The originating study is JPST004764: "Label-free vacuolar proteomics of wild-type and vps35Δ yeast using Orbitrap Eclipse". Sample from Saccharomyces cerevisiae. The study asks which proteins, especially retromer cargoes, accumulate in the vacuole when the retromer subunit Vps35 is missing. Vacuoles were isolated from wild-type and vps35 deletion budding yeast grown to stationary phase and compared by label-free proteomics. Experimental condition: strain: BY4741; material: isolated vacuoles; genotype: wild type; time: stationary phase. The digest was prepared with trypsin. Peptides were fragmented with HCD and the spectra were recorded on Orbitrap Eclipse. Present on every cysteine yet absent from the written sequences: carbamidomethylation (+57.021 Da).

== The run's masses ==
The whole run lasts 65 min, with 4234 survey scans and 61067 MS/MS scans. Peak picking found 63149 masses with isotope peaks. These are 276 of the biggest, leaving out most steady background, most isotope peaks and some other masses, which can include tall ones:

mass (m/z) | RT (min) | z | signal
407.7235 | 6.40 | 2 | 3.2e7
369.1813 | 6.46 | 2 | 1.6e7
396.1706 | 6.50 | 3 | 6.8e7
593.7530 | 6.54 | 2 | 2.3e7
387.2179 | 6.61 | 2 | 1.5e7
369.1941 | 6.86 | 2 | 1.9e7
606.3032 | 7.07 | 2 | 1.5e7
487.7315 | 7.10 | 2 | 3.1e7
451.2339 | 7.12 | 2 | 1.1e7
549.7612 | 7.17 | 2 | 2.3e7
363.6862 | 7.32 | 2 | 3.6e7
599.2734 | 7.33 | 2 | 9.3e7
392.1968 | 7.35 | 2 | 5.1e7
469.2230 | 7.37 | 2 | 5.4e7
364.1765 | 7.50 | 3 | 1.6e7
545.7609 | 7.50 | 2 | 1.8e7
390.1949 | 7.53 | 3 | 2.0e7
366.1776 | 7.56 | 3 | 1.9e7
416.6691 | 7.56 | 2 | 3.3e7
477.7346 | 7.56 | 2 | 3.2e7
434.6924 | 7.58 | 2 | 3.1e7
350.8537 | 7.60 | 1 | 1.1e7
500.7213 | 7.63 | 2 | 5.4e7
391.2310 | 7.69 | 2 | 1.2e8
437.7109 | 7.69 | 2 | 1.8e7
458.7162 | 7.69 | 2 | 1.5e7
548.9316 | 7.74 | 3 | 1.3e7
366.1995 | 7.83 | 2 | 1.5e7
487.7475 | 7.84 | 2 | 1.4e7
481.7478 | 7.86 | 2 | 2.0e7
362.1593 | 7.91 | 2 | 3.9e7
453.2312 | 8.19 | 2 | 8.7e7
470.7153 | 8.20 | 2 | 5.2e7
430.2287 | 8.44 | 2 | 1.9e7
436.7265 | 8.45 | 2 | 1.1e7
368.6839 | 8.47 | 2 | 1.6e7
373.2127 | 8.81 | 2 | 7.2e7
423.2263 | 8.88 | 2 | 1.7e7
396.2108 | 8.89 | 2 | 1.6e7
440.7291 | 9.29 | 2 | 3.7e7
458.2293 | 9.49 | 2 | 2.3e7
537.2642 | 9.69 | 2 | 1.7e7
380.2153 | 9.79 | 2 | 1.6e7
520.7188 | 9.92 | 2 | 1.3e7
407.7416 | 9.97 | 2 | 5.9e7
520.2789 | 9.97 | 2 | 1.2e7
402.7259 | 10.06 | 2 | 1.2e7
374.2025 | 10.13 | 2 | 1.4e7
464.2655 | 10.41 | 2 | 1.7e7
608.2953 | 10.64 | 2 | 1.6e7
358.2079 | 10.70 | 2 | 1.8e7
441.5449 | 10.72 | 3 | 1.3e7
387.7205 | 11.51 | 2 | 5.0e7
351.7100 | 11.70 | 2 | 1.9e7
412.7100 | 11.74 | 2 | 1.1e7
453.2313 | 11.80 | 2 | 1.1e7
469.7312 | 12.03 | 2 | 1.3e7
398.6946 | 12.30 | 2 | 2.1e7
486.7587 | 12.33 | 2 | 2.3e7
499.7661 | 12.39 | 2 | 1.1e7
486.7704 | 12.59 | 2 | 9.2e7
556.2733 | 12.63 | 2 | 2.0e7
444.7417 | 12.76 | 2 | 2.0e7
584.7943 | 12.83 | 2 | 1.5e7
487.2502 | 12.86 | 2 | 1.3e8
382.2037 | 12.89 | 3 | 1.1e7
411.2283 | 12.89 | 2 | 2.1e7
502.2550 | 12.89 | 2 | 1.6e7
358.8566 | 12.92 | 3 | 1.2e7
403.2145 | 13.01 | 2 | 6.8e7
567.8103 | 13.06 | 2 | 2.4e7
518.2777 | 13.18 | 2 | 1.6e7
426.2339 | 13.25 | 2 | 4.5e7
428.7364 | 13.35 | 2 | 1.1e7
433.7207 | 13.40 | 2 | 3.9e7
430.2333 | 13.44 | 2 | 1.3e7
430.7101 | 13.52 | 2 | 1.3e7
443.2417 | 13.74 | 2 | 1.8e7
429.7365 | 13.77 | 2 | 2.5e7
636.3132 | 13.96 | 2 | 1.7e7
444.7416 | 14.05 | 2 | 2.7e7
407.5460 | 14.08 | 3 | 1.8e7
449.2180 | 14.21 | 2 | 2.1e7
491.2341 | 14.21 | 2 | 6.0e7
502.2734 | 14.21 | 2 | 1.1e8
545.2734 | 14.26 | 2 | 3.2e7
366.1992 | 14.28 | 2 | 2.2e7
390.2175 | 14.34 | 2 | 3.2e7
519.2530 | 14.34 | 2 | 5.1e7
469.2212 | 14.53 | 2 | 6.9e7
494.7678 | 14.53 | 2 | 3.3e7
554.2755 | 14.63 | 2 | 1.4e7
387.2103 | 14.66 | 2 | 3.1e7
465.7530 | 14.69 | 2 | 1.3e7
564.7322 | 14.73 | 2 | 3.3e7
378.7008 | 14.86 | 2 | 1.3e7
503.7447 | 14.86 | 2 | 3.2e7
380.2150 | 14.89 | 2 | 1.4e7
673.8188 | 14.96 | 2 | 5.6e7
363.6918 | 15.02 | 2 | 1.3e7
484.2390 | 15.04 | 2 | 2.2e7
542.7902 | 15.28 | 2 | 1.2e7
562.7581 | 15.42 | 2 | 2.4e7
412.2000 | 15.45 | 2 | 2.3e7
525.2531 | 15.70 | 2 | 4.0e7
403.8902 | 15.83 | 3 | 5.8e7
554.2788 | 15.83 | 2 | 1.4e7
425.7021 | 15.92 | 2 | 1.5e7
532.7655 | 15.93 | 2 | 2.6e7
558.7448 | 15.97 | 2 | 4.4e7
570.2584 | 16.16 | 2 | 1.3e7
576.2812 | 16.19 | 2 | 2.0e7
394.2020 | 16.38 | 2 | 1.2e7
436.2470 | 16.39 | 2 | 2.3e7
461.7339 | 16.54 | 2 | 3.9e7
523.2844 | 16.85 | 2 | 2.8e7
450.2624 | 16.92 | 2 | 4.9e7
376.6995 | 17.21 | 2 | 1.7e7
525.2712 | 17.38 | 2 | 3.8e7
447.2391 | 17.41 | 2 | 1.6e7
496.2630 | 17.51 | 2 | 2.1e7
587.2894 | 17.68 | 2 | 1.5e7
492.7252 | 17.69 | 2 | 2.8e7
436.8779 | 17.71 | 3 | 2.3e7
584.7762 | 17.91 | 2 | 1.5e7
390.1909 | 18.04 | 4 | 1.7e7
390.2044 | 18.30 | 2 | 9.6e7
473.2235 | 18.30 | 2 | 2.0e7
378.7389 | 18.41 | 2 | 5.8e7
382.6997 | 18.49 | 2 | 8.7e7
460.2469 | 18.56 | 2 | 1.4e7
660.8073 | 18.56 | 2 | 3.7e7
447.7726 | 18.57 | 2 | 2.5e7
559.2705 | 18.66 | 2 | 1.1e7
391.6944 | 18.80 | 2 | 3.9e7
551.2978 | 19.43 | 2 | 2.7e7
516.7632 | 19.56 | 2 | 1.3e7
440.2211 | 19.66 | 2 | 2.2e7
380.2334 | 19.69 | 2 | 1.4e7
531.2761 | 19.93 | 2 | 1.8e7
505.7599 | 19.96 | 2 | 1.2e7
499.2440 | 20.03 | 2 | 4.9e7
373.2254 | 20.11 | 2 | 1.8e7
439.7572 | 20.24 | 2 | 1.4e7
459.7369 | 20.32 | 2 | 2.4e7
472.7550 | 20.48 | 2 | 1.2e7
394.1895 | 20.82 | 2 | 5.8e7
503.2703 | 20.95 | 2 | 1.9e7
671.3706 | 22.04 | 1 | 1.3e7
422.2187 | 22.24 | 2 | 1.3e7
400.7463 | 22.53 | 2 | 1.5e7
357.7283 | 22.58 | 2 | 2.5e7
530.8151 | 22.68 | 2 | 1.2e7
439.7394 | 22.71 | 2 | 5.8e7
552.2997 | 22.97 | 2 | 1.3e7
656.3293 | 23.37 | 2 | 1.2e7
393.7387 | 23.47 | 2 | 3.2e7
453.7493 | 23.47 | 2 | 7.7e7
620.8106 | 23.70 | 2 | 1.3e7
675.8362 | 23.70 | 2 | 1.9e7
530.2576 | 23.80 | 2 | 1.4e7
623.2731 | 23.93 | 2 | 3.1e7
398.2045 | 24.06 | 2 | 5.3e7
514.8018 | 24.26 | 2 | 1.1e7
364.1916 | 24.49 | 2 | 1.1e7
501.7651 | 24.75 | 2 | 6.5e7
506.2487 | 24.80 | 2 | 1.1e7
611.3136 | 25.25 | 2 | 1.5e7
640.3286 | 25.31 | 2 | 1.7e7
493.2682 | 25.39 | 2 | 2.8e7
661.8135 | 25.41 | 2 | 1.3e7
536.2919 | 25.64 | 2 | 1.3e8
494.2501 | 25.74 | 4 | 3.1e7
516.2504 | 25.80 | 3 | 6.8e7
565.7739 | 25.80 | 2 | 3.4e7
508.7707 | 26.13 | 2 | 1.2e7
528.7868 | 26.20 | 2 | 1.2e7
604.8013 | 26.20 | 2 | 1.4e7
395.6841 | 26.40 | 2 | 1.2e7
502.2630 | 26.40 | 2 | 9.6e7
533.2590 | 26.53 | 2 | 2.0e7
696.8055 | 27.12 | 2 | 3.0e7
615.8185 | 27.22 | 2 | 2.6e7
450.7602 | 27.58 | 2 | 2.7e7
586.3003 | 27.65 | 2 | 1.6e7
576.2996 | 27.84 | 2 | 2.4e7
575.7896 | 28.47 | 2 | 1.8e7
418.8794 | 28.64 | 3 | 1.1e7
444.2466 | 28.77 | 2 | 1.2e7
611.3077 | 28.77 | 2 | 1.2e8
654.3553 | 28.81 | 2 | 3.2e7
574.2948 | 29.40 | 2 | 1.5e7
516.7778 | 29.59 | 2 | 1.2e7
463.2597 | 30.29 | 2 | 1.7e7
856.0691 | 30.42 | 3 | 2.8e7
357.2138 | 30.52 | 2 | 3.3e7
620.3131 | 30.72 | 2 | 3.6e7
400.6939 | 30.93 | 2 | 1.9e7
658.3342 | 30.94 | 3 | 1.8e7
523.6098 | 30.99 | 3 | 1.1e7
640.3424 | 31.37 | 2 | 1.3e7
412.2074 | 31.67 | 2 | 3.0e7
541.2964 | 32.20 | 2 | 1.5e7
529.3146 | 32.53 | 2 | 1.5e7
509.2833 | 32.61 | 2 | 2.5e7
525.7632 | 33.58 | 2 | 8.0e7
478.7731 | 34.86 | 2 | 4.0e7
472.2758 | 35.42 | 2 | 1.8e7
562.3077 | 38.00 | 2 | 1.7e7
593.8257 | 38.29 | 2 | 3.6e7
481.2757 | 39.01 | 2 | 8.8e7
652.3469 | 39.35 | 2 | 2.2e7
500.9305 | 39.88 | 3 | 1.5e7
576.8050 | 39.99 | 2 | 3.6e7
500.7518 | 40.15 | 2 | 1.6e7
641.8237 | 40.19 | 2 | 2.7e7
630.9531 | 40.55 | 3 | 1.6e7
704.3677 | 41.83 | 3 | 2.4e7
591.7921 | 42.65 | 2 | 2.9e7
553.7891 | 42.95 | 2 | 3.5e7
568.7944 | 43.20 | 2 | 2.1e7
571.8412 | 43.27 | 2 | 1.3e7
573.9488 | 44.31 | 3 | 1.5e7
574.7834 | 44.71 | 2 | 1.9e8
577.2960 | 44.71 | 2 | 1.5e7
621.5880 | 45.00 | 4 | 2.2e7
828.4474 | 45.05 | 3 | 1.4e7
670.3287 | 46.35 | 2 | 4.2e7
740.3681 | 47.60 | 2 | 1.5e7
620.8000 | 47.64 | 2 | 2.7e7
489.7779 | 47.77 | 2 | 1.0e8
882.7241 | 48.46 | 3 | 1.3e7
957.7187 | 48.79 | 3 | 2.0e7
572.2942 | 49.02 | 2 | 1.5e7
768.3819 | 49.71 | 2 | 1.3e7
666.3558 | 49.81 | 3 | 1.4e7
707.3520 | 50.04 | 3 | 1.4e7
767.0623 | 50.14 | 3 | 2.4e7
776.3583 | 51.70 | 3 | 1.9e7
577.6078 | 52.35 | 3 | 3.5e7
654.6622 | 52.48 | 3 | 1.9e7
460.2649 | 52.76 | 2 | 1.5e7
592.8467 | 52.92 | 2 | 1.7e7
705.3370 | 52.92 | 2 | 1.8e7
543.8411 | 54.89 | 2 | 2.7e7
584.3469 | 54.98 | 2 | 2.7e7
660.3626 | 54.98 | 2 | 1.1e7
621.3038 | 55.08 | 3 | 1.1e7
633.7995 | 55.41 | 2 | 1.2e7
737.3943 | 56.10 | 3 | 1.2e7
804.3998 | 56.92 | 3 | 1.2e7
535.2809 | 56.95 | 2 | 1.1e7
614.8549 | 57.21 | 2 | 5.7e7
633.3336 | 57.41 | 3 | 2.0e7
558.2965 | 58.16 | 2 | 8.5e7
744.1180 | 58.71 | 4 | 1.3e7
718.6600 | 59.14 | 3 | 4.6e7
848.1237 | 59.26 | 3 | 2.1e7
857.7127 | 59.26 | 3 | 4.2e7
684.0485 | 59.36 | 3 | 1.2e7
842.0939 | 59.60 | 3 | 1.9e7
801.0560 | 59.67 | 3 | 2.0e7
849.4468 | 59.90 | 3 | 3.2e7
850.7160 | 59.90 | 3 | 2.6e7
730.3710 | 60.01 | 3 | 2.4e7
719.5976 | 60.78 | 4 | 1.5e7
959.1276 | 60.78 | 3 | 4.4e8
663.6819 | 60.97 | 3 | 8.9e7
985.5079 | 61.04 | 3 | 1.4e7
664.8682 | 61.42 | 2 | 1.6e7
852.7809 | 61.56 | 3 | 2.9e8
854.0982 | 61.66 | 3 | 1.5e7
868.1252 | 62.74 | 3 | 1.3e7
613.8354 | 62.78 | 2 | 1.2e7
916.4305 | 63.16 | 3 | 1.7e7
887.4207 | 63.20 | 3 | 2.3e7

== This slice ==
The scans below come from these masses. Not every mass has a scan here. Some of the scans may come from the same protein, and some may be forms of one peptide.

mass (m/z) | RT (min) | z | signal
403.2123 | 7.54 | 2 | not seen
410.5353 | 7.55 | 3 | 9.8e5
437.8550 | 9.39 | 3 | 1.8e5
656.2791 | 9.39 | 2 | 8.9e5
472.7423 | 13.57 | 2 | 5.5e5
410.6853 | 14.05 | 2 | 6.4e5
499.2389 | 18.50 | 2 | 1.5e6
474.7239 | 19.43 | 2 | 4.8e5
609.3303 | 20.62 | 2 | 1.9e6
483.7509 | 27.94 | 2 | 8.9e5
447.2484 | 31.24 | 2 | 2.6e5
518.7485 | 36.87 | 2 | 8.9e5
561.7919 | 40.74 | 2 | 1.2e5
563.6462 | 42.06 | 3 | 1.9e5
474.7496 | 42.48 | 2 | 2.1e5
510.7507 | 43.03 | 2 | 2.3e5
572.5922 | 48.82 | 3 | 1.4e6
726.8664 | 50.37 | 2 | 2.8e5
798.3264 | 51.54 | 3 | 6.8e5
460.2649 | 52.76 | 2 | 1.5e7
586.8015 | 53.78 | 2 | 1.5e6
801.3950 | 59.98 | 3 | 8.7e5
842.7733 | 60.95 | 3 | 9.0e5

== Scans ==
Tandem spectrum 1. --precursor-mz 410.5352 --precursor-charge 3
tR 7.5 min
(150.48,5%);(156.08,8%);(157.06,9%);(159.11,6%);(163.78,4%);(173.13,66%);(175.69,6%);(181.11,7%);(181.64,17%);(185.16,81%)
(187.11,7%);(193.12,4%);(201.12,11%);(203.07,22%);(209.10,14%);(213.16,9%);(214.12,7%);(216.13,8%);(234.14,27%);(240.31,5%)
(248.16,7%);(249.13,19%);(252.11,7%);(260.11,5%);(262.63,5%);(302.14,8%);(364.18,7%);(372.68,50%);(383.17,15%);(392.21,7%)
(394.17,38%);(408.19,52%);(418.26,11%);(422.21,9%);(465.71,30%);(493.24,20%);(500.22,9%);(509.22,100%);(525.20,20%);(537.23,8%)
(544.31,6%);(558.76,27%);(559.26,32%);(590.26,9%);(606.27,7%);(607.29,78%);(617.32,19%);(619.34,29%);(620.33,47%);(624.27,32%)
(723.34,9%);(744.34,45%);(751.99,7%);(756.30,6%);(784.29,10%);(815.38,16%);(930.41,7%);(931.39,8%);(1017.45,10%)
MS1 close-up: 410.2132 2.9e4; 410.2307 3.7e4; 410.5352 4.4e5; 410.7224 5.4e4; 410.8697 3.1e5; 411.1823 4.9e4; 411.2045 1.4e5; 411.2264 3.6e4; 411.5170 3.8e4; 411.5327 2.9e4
Best hit: IVSDAHNVCSK [99%]
Protein: Rab GDP-dissociation inhibitor (GDI1, P39958)
Interpreted peaks: y9²⁺ (509.22) | a2 (185.16) | y5 (607.29) | y7²⁺ (408.19) | y6²⁺ (372.68) | y6 (744.34) | y3 (394.17) | y10²⁺ M+1 (559.26) | y8²⁺ (465.71) | y2 (234.14) | y10²⁺ (558.76) | int(SD) (203.07) | y4 (493.24) | y7 (815.38) | int(AH) (209.10) | y9-H2O²⁺ (500.22) | y5-NH3 (590.26) | int(AHNV) (422.21) | b2 (213.16) | y2-H2O (216.13) | int(VSD) (302.14) | int(VS) (187.11) | int(AH-CO) (181.11) | y8 (930.41) | int(HN) (252.11) | int(NV) (214.12) | int(VS-CO) (159.11) | int(VC) (260.11)

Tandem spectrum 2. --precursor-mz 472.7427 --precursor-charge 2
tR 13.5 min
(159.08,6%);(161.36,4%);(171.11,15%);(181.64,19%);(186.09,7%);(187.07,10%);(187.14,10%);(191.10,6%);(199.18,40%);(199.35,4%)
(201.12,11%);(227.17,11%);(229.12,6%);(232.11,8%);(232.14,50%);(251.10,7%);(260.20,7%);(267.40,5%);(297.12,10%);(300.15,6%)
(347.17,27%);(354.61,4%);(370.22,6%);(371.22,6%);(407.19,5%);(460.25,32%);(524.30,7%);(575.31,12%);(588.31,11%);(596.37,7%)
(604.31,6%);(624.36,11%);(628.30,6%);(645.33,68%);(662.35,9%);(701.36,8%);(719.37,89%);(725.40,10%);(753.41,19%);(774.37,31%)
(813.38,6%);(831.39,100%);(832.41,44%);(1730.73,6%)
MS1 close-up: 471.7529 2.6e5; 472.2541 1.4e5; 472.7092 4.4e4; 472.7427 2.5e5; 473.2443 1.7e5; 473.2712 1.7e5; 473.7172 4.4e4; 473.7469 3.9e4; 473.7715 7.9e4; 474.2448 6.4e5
Best hit: LGEGQIDGR [99%]
Protein: Glutamine sensor PIB2 (PIB2, P53191)
Interpreted peaks: y8 (831.39) | y6 (645.33) | y2 (232.14) | y4 (460.25) | y7 (774.37) | y3 (347.17) | b2 (171.11) | int(ID-CO) (201.12) | y5 (588.31) | int(GE) (187.07) | int(GQ) (186.09) | y8-H2O (813.38) | b3 (300.15) | int(GE-CO) (159.08) | y6-NH3 (628.30) | int(ID) (229.12)

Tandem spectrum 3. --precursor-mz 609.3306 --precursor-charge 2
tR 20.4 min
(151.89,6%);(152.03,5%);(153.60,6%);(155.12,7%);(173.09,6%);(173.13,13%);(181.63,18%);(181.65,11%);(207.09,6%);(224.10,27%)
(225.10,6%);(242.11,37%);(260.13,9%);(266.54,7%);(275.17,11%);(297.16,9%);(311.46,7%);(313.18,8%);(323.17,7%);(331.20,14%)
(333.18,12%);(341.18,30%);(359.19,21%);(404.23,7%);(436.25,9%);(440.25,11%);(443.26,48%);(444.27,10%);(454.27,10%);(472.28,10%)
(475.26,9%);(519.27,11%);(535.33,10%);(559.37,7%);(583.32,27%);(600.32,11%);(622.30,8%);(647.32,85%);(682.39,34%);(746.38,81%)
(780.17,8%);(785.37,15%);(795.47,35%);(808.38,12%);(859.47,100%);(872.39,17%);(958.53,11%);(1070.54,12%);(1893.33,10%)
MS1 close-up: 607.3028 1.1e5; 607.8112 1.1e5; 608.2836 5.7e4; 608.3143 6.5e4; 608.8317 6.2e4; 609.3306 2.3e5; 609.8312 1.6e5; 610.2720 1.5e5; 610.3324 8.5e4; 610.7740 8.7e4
Best hit: no reliable match

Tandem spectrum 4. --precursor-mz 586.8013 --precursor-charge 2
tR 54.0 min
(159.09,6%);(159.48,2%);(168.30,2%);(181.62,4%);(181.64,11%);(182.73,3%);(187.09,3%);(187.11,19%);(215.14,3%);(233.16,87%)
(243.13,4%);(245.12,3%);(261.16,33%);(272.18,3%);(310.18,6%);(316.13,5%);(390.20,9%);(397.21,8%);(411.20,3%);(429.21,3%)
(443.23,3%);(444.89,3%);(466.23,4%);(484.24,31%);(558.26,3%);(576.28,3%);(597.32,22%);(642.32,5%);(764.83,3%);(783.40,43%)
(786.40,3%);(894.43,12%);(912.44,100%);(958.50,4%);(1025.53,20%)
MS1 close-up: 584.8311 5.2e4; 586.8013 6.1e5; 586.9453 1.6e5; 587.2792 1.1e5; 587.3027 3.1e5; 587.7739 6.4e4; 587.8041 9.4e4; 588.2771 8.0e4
Best hit: FLEWISSYK [99%]
Protein: Rab GDP-dissociation inhibitor (GDI1, P39958)
Interpreted peaks: y7 (912.44) | a2 (233.16) | y6 (783.40) | b2 (261.16) | y4 (484.24) | y5 (597.32) | y8 (1025.53) | y7-H2O (894.43) | b3 (390.20) | y3 (397.21) | y2 (310.18) | W immonium (159.09) | int(EW) (316.13) | int(LE) (243.13) | y4-H2O (466.23) | int(LE-CO) (215.14) | int(LEW) (429.21) | b4 (576.28) | int(LEW-H2O) (411.20)

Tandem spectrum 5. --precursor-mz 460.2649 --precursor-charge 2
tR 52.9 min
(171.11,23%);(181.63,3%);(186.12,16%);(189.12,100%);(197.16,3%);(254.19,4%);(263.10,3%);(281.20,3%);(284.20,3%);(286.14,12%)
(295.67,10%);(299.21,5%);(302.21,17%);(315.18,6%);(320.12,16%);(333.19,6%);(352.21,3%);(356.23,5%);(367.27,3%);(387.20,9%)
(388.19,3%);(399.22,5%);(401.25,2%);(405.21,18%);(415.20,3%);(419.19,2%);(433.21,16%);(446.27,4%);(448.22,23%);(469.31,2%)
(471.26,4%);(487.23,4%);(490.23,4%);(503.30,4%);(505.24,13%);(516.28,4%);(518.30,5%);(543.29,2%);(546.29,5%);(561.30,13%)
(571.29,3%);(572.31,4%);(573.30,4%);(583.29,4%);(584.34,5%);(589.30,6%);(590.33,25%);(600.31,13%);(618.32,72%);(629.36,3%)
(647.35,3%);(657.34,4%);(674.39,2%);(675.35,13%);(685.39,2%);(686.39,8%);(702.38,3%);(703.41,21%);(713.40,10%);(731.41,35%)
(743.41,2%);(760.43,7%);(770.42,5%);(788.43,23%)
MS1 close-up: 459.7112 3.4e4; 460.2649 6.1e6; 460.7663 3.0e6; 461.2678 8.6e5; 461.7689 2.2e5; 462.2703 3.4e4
Best hit: IFLLEER [20%]; alternatively LFLLEER [5%]
These differ only by I and L, which have the same mass.
Protein: Transcription factor-like protein EUC1 (EUC1, Q04461) (or a close relative), if the peptide is right
Interpreted peaks under the best match: y6-H2O (788.43) | y3 (433.21) | y4 (546.29) | b3-H2O (356.23) | y3-H2O (415.20) | b4-H2O (469.31)

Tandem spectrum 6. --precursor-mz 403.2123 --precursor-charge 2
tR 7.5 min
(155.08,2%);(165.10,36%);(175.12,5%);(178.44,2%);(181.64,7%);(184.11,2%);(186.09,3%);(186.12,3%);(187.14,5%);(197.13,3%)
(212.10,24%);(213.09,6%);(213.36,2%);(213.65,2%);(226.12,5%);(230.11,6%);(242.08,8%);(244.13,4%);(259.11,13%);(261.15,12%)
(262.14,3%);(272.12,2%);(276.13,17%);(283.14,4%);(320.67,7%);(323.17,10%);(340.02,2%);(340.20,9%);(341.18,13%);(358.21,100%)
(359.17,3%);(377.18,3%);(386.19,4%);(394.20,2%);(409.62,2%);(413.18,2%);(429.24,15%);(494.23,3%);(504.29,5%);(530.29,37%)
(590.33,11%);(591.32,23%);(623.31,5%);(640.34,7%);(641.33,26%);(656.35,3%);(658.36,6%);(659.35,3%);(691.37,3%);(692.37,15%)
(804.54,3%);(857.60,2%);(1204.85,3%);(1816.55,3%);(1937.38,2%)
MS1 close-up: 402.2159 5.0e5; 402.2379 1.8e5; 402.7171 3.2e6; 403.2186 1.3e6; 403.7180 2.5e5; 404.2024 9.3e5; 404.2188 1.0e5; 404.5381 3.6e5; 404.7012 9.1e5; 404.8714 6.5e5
Best hit: FQTAPNK [99%]
Protein: Fumarate hydratase, mitochondrial (FUM1, P08417)
Interpreted peaks: y3 (358.21) | y5 (530.29) | y6-NH3 (641.33) | int(PN) (212.10) | b2 (276.13) | y4 (429.24) | y3-NH3 (341.18) | b2-NH3 (259.11) | y2 (261.15) | y3-H2O (340.20) | y6-H2O (640.34) | y6-H2O²⁺ (320.67) | y6 (658.36) | int(QT) (230.11) | int(APN) (283.14) | y2-NH3 (244.13) | b3-H2O (359.17) | b3 (377.18) | p-H2O²⁺ (394.20) | int(PN-CO) (184.11)

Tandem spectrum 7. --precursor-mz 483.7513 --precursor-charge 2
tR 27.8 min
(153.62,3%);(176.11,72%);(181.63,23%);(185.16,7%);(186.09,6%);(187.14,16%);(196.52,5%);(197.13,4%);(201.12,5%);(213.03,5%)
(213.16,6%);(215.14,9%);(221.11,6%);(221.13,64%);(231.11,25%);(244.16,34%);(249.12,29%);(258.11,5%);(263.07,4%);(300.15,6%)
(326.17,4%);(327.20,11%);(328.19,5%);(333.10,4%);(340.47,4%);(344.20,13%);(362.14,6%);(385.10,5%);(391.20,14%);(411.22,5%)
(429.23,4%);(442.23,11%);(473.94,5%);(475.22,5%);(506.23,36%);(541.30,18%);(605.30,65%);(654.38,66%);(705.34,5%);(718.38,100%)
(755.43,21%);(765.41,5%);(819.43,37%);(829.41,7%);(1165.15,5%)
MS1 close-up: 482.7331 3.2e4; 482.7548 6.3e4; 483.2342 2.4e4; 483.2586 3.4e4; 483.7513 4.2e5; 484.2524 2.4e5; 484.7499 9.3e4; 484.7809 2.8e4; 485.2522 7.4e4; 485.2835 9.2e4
Best hit: FTLVDM[Oxidation]PK [99%]
Protein: Vacuolar v-SNARE NYV1 (NYV1, Q12255)
Interpreted peaks: y6 (718.38) | y6-CH4SO (654.38) | y5 (605.30) | a2 (221.13) | y7 (819.43) | y4 (506.23) | y2 (244.16) | b2 (249.12) | b2-H2O (231.11) | y7-CH4SO (755.43) | y5-CH4SO (541.30) | int(TL-CO) (187.14) | y3 (391.20) | b3-H2O (344.20) | y3-CH4SO (327.20) | y4-CH4SO (442.23) | int(TL) (215.14) | int(LV-CO) (185.16) | int(VDM[Oxidation]) (362.14) | int(LV) (213.16) | int(LVDM[Oxidation]) (475.22) | int(LVD) (328.19) | int(DM[Oxidation]) (263.07) | int(TLVD) (429.23) | int(TL-H2O) (197.13)

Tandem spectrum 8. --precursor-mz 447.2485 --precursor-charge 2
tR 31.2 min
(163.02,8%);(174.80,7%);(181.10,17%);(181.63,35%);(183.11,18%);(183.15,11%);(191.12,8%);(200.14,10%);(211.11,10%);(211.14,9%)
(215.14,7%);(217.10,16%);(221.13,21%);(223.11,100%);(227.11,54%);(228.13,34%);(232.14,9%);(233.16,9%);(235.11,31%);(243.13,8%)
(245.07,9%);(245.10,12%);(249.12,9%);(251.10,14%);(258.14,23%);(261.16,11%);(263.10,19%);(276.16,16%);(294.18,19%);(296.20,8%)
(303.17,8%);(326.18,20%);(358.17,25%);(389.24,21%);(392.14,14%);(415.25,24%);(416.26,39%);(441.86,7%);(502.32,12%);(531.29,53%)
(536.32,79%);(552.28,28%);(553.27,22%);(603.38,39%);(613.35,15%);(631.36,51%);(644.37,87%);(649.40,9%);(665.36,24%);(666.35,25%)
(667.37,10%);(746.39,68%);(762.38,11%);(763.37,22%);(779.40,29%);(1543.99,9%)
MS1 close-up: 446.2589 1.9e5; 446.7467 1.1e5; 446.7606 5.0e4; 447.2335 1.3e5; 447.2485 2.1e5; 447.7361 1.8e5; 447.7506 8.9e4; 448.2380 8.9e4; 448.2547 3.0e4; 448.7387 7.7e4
Best hit: M[Oxidation]PLPLVHA [75%]
Protein: Fumarate hydratase, mitochondrial (FUM1, P08417), if the peptide is right
Interpreted peaks: y5 (536.32) | y2 (227.11) | b6-CH4SO (603.38) | p-CH4SO²⁺ (415.25) | y3 (326.18) | b3-CH4SO (294.18) | b2-CH4SO (181.10) | a2 (217.10) | b2 (245.10) | b6 (667.37) | y6 (649.40)

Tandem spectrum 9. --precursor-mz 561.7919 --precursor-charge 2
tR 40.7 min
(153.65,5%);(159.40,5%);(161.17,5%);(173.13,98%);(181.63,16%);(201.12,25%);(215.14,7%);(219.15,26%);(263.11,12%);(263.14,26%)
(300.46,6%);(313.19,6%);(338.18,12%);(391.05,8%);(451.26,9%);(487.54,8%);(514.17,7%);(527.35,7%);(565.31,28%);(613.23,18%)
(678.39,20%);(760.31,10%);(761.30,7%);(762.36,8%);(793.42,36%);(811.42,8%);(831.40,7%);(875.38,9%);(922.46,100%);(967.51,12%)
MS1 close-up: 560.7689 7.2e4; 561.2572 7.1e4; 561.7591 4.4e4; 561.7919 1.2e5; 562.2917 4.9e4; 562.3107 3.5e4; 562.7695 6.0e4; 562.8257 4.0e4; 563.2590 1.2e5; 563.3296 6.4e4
Best hit: SLEDLNLYR [99%]
Protein: Protein phosphatase 1 regulatory subunit SDS22 (SDS22, P36047)
Interpreted peaks: y7 (922.46) | a2 (173.13) | y6 (793.42) | y4 (565.31) | b2 (201.12) | y5 (678.39) | y2 (338.18) | y3 (451.26)

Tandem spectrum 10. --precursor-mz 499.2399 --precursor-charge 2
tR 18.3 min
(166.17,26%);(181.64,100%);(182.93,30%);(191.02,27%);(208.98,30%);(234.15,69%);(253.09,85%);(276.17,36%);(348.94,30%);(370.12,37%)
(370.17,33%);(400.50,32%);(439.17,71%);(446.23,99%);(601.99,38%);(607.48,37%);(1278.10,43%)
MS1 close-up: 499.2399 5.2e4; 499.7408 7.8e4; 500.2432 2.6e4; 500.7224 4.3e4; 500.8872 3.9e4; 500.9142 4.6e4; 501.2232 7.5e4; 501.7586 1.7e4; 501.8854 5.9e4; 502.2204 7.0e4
Best hit: DHWIPDSK [95%]
Protein: Glutamine sensor PIB2 (PIB2, P53191)
Interpreted peaks: y4 (446.23) | b2 (253.09) | b3 (439.17) | y2 (234.15)

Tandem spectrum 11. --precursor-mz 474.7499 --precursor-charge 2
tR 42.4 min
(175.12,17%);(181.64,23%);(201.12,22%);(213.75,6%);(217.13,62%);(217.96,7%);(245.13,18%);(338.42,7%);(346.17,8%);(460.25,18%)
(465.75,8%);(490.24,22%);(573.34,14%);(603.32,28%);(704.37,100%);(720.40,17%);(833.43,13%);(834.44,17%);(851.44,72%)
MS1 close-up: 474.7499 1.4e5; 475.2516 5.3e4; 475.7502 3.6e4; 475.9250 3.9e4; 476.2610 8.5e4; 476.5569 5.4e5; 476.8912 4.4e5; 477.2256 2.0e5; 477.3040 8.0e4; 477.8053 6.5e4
Best hit: PFTLWER [99%]
Protein: Glutamine sensor PIB2 (PIB2, P53191)
Interpreted peaks: y5 (704.37) | y6 (851.44) | a2 (217.13) | y4 (603.32) | y3 (490.24) | b2 (245.13) | y1 (175.12) | y6-H2O (833.43) | p-H2O²⁺ (465.75) | b3 (346.17)

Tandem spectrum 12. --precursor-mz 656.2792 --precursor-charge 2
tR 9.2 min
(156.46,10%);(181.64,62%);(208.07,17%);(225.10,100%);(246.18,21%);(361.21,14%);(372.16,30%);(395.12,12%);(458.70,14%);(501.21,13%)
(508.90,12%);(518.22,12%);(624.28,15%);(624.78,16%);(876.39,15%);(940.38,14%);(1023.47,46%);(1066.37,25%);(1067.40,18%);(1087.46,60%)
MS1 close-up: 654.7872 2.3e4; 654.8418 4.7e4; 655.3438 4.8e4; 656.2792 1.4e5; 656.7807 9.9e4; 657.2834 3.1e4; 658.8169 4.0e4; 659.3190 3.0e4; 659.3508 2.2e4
Best hit: SHFESM[Oxidation]TDDVK [99%]
Protein: Rab GDP-dissociation inhibitor (GDI1, P39958)
Interpreted peaks: b2 (225.10) | y9 (1087.46) | b3 (372.16) | b9 (1066.37) | y2 (246.18) | p-CH4SO²⁺ M+1 (624.78) | p-CH4SO²⁺ (624.28) | y3 (361.21) | b4 (501.21)

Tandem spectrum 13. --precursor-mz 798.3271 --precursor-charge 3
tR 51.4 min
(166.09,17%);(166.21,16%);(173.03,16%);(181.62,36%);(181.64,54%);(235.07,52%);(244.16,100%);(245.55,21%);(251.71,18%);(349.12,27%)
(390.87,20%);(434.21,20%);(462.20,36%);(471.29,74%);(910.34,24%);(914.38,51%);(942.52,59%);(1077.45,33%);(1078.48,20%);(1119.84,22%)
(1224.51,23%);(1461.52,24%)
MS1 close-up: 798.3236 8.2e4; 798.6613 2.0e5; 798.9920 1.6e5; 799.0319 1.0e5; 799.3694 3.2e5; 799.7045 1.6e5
Best hit: SM[Oxidation]NLIDGFDCFYSTDDHDPK [90%]
Protein: Vacuolar v-SNARE NYV1 (NYV1, Q12255)
Interpreted peaks: y2 (244.16) | b2 (235.07) | y8 (914.38) | b4 (462.20) | y9 (1077.45) | b3 (349.12) | y10 (1224.51) | a4 (434.21)

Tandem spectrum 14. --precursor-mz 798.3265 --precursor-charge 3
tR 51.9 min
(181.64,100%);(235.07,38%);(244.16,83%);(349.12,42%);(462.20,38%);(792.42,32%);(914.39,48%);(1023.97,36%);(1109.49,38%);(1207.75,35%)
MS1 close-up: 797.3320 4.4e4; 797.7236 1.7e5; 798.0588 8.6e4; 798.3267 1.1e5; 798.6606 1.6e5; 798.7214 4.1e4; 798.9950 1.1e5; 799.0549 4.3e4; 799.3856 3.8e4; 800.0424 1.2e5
The same precursor as scan 13 and at about the same time. The peaks in common include that scan's b2, b3, b4, y2 and y8.
Best hit: SM[Oxidation]NLIDGFDCFYSTDDHDPK [90%]
Protein: Vacuolar v-SNARE NYV1 (NYV1, Q12255)
Interpreted peaks: y2 (244.16) | y8 (914.39) | b3 (349.12) | b4 (462.20) | b2 (235.07)

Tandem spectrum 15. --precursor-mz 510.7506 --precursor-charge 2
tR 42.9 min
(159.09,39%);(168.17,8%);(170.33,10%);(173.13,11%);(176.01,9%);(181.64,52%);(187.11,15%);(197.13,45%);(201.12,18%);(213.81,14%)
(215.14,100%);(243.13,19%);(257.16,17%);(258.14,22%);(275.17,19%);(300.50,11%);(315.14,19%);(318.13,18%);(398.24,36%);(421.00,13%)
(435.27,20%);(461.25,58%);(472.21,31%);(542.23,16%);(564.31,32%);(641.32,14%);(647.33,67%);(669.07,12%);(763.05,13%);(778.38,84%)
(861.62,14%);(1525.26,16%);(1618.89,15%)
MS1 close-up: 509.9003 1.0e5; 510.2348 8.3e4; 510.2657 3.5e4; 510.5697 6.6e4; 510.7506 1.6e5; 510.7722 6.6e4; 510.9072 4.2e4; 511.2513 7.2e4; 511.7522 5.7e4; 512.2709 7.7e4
Best hit: EIMWWQK [95%]
Protein: Vacuolar v-SNARE NYV1 (NYV1, Q12255)
Interpreted peaks: a2 (215.14) | y4 (647.33) | y3 (461.25) | W immonium (159.09) | y2-NH3 (258.14) | b2 (243.13) | int(WQ) (315.14) | y2 (275.17) | int(MW) (318.13) | y2-H2O (257.16)

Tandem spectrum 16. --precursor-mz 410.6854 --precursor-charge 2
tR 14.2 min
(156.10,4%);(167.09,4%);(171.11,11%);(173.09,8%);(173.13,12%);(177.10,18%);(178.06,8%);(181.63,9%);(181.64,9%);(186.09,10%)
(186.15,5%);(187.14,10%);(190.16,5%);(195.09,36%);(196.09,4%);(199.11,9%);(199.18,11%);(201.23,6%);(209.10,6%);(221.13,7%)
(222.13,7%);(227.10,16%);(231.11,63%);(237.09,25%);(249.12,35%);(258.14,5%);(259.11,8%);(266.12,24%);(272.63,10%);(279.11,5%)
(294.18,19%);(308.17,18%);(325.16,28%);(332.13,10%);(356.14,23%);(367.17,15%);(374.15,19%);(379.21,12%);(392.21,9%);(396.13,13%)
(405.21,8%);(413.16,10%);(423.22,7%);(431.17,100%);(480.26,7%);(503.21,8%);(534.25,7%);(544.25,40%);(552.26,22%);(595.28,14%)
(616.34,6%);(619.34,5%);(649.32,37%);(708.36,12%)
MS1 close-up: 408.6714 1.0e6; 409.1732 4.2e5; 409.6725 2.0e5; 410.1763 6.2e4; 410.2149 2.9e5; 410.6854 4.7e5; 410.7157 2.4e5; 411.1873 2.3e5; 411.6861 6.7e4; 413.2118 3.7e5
Best hit: EFIGHAM[Oxidation] [98%]
Protein: Rab GDP-dissociation inhibitor (GDI1, P39958)
Interpreted peaks: y4 (431.17) | y5 (544.25) | a2 (249.12) | y2 (237.09) | int(GHA) (266.12) | y3 (374.15) | int(IGH) (308.17) | y4-CH4SO (367.17) | int(IGHA) (379.21) | y5²⁺ (272.63) | y4-H2O (413.16) | b2-H2O (259.11) | y2-CH4SO (173.09) | y5-CH4SO (480.26)

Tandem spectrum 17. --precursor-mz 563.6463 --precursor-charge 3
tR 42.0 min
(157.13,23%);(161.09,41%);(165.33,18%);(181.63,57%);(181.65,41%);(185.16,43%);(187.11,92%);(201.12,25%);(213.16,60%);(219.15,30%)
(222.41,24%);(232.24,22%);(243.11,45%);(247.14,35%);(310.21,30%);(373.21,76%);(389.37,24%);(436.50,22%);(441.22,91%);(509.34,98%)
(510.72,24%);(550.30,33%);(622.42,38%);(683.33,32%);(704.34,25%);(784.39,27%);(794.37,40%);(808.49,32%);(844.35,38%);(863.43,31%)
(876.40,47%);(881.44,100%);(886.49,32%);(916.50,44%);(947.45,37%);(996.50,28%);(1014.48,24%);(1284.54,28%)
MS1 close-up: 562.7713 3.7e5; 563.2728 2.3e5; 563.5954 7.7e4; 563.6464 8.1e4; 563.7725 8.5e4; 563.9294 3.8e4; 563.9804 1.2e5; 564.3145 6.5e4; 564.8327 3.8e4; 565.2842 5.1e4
Best hit: KAPLVIADPTYFPEK [90%]
Protein: Rab GDP-dissociation inhibitor (GDI1, P39958)
Interpreted peaks: y7 (881.44) | b5 (509.34) | y3²⁺ (187.11) | y7²⁺ (441.22) | y3 (373.21) | b6 (622.42) | y5 (683.33) | b8 (808.49) | y7-H2O (863.43) | int(PLV) (310.21) | y6 (784.39)

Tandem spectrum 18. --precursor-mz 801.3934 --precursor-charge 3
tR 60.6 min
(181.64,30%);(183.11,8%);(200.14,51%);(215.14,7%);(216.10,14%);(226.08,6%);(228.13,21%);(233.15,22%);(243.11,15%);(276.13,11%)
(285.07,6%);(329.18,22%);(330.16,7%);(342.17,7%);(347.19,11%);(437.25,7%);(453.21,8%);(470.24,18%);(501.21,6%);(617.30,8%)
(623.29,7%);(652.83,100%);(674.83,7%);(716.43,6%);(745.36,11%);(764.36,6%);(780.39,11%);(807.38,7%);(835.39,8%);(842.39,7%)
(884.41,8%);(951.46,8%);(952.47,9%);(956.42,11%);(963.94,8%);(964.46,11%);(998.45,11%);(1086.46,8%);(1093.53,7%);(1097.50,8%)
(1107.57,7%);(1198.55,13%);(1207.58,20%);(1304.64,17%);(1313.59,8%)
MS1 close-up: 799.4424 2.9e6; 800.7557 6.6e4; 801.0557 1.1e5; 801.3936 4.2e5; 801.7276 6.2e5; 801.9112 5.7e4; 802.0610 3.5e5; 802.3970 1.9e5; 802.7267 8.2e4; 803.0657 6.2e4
Best hit: unidentified

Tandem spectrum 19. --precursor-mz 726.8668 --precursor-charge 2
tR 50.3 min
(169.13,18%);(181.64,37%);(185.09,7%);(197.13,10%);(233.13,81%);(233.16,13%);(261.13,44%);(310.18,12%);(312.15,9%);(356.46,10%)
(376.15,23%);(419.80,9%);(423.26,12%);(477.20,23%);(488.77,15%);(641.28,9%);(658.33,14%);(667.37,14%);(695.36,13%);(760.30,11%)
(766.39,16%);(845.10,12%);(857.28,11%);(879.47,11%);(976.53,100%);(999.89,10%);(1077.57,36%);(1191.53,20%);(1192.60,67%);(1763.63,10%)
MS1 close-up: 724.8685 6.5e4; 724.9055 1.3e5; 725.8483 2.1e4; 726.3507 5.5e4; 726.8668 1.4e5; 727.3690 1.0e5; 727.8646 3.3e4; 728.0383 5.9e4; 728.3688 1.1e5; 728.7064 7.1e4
Best hit: M[Oxidation]LDTPIDEVLYK [99%]
Protein: Rab GDP-dissociation inhibitor (GDI1, P39958)
Interpreted peaks: y8 (976.53) | a2 (233.13) | y10 (1192.60) | b2 (261.13) | y9 (1077.57) | b4 (477.20) | b3 (376.15) | y6 (766.39) | y8²⁺ (488.77) | int(PIDEVL) (667.37) | y2 (310.18) | y3 (423.26) | y7 (879.47) | b2-CH4SO (197.13) | b3-CH4SO (312.15)

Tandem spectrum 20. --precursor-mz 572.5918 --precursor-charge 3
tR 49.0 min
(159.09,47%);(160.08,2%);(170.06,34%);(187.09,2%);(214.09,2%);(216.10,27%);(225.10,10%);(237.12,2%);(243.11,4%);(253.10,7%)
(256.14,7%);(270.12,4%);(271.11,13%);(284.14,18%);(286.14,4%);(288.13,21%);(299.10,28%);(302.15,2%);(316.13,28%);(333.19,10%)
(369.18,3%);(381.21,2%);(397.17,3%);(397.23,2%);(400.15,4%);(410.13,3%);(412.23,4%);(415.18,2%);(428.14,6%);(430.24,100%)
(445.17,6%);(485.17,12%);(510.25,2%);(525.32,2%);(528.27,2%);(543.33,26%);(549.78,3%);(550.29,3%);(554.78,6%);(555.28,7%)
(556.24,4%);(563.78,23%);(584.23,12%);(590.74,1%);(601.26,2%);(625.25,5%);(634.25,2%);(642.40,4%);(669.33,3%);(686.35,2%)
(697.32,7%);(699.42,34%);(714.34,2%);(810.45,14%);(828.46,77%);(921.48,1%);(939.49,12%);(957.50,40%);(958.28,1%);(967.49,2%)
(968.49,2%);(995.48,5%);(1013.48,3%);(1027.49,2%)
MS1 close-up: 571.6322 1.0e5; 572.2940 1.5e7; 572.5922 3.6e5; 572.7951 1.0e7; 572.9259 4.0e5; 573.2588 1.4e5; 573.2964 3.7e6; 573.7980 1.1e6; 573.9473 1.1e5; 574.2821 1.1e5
Best hit: no peptide assigned

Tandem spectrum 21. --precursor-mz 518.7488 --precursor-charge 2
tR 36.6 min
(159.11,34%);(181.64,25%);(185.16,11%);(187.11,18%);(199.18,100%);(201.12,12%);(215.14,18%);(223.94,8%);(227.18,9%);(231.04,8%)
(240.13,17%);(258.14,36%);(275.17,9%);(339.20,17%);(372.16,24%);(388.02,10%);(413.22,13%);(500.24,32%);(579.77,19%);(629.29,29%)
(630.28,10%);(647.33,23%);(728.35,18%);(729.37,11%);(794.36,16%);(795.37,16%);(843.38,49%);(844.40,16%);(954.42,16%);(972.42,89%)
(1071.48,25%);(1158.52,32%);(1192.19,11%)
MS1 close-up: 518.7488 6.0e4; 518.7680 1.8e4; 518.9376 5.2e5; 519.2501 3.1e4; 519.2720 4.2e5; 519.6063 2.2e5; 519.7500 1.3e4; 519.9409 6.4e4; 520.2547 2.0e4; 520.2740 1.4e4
Best hit: EIM[Oxidation]WWQK [98%]
Protein: Vacuolar v-SNARE NYV1 (NYV1, Q12255)
Interpreted peaks: y2-NH3 (258.14) | b3-H2O (372.16) | y4 (647.33) | a2 (215.14) | y5 (794.36) | y2 (275.17)

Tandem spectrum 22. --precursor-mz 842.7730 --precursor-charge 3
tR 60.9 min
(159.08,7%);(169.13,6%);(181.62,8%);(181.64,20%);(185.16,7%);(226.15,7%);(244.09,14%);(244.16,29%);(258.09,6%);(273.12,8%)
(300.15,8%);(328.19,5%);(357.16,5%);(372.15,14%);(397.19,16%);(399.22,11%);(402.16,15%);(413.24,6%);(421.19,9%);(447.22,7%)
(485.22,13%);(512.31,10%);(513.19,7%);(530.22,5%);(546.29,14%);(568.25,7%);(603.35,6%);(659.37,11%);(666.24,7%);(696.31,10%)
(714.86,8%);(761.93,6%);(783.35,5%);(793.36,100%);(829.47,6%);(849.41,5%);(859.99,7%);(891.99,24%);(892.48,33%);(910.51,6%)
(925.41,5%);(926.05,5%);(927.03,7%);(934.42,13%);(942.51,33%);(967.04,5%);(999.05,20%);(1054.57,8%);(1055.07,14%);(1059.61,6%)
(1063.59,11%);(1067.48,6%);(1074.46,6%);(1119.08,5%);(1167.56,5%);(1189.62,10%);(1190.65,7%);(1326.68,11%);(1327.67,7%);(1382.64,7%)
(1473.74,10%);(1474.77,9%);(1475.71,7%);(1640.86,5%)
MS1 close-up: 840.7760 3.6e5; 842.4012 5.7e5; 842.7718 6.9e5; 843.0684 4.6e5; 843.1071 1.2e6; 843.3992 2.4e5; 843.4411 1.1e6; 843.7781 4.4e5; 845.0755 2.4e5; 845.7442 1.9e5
Best hit: SANEQITPVIFHNLIMDM[Oxidation]VLPK [95%]; alternatively SANEQITPVIFHNLIM[Oxidation]DMVLPK [5%]
The fragments leave the site open.
Protein: Vacuolar v-SNARE NYV1 (NYV1, Q12255)
Interpreted peaks under the best match: y15²⁺ M+1 (892.48) | y16²⁺ (942.51) | y2 (244.16) | y15²⁺ (891.99) | y17²⁺ (999.05) | b4 (402.16) | y18-NH3²⁺ M+1 (1055.07) | int(NEQ) (372.15) | y11 (1326.68) | y12 (1473.74) | y10 (1189.62) | y18-NH3²⁺ (1054.57) | b3 (273.12) | b5-NH3 (513.19) | y2-H2O (226.15) | y15-CH4SO²⁺ (859.99) | b2 (159.08) | y5 (603.35) | y16-CH4SO²⁺ (910.51) | b5 (530.22) | y19-NH3²⁺ (1119.08) | y7 (849.41)

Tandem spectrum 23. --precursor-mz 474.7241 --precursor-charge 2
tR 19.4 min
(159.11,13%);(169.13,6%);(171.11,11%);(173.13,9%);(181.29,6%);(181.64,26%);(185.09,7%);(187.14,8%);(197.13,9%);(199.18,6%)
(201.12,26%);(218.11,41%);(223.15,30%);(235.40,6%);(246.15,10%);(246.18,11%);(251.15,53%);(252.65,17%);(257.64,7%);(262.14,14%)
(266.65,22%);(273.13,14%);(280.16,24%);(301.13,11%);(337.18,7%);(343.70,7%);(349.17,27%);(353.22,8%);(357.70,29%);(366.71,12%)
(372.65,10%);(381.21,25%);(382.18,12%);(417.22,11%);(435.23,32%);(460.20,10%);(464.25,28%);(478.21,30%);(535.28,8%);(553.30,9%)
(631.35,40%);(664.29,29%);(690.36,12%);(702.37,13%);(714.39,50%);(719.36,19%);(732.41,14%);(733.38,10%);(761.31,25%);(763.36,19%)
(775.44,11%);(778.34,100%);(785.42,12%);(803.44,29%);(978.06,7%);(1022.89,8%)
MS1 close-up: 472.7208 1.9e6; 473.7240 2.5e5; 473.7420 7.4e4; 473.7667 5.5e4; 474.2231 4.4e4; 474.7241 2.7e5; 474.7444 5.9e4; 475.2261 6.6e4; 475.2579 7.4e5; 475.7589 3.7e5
Best hit: GINWESDK [99%]
Protein: Phospholipid-transporting ATPase accessory subunit LEM3 (LEM3, P42838)
Interpreted peaks: y6 (778.34) | y4 (478.21) | y5 (664.29) | y3 (349.17) | y6-NH3 (761.31) | y2 (262.14) | b2 (171.11) | y4-H2O (460.20)

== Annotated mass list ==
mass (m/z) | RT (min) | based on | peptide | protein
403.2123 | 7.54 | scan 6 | FQTAPNK | FUM1
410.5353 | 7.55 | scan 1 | IVSDAHNVCSK | GDI1
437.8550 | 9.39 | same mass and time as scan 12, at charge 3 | SHFESM[Oxidation]TDDVK | GDI1
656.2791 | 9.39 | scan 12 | SHFESM[Oxidation]TDDVK | GDI1
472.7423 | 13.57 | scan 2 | LGEGQIDGR | PIB2
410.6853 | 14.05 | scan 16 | EFIGHAM[Oxidation] | GDI1
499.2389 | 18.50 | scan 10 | DHWIPDSK | PIB2
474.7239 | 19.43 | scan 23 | GINWESDK | LEM3
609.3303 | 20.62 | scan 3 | unlabelled | -
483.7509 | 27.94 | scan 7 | FTLVDM[Oxidation]PK | NYV1
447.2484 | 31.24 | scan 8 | M[Oxidation]PLPLVHA (uncertain) | FUM1, if the peptide is right
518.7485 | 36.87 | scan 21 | EIM[Oxidation]WWQK | NYV1
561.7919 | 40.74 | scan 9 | SLEDLNLYR | SDS22
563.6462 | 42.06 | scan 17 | KAPLVIADPTYFPEK | GDI1
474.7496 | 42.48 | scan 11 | PFTLWER | PIB2
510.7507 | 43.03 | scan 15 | EIMWWQK | NYV1
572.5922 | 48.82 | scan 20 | unlabelled | -
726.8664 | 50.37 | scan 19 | M[Oxidation]LDTPIDEVLYK | GDI1
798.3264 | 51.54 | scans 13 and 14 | SM[Oxidation]NLIDGFDCFYSTDDHDPK | NYV1
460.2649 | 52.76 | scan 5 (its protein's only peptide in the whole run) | IFLLEER (only a guess) | EUC1 (or a close relative), if the peptide is right (rests on one peptide)
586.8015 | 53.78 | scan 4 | FLEWISSYK | GDI1
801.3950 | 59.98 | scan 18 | unlabelled | -
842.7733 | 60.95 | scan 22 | SANEQITPVIFHNLIMDM[Oxidation]VLPK (site uncertain) | NYV1

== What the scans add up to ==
- Scans 1, 4, 12, 16, 17 and 19: 6 peptides of Rab GDP-dissociation inhibitor (GDI1, P39958). These scans cover residues 151-159, 191-197, 258-269, 286-300, 347-357 and 419-429 of its 451 residues.
- Scans 2, 10 and 11: 3 peptides of Glutamine sensor PIB2 (PIB2, P53191). These scans cover residues 137-145, 447-454 and 464-470 of its 635 residues.
- Scans 7, 13, 14, 15, 21 and 22: 4 peptides of Vacuolar v-SNARE NYV1 (NYV1, Q12255). These scans cover residues 36-57, 70-89, 95-102 and 222-228 of its 253 residues.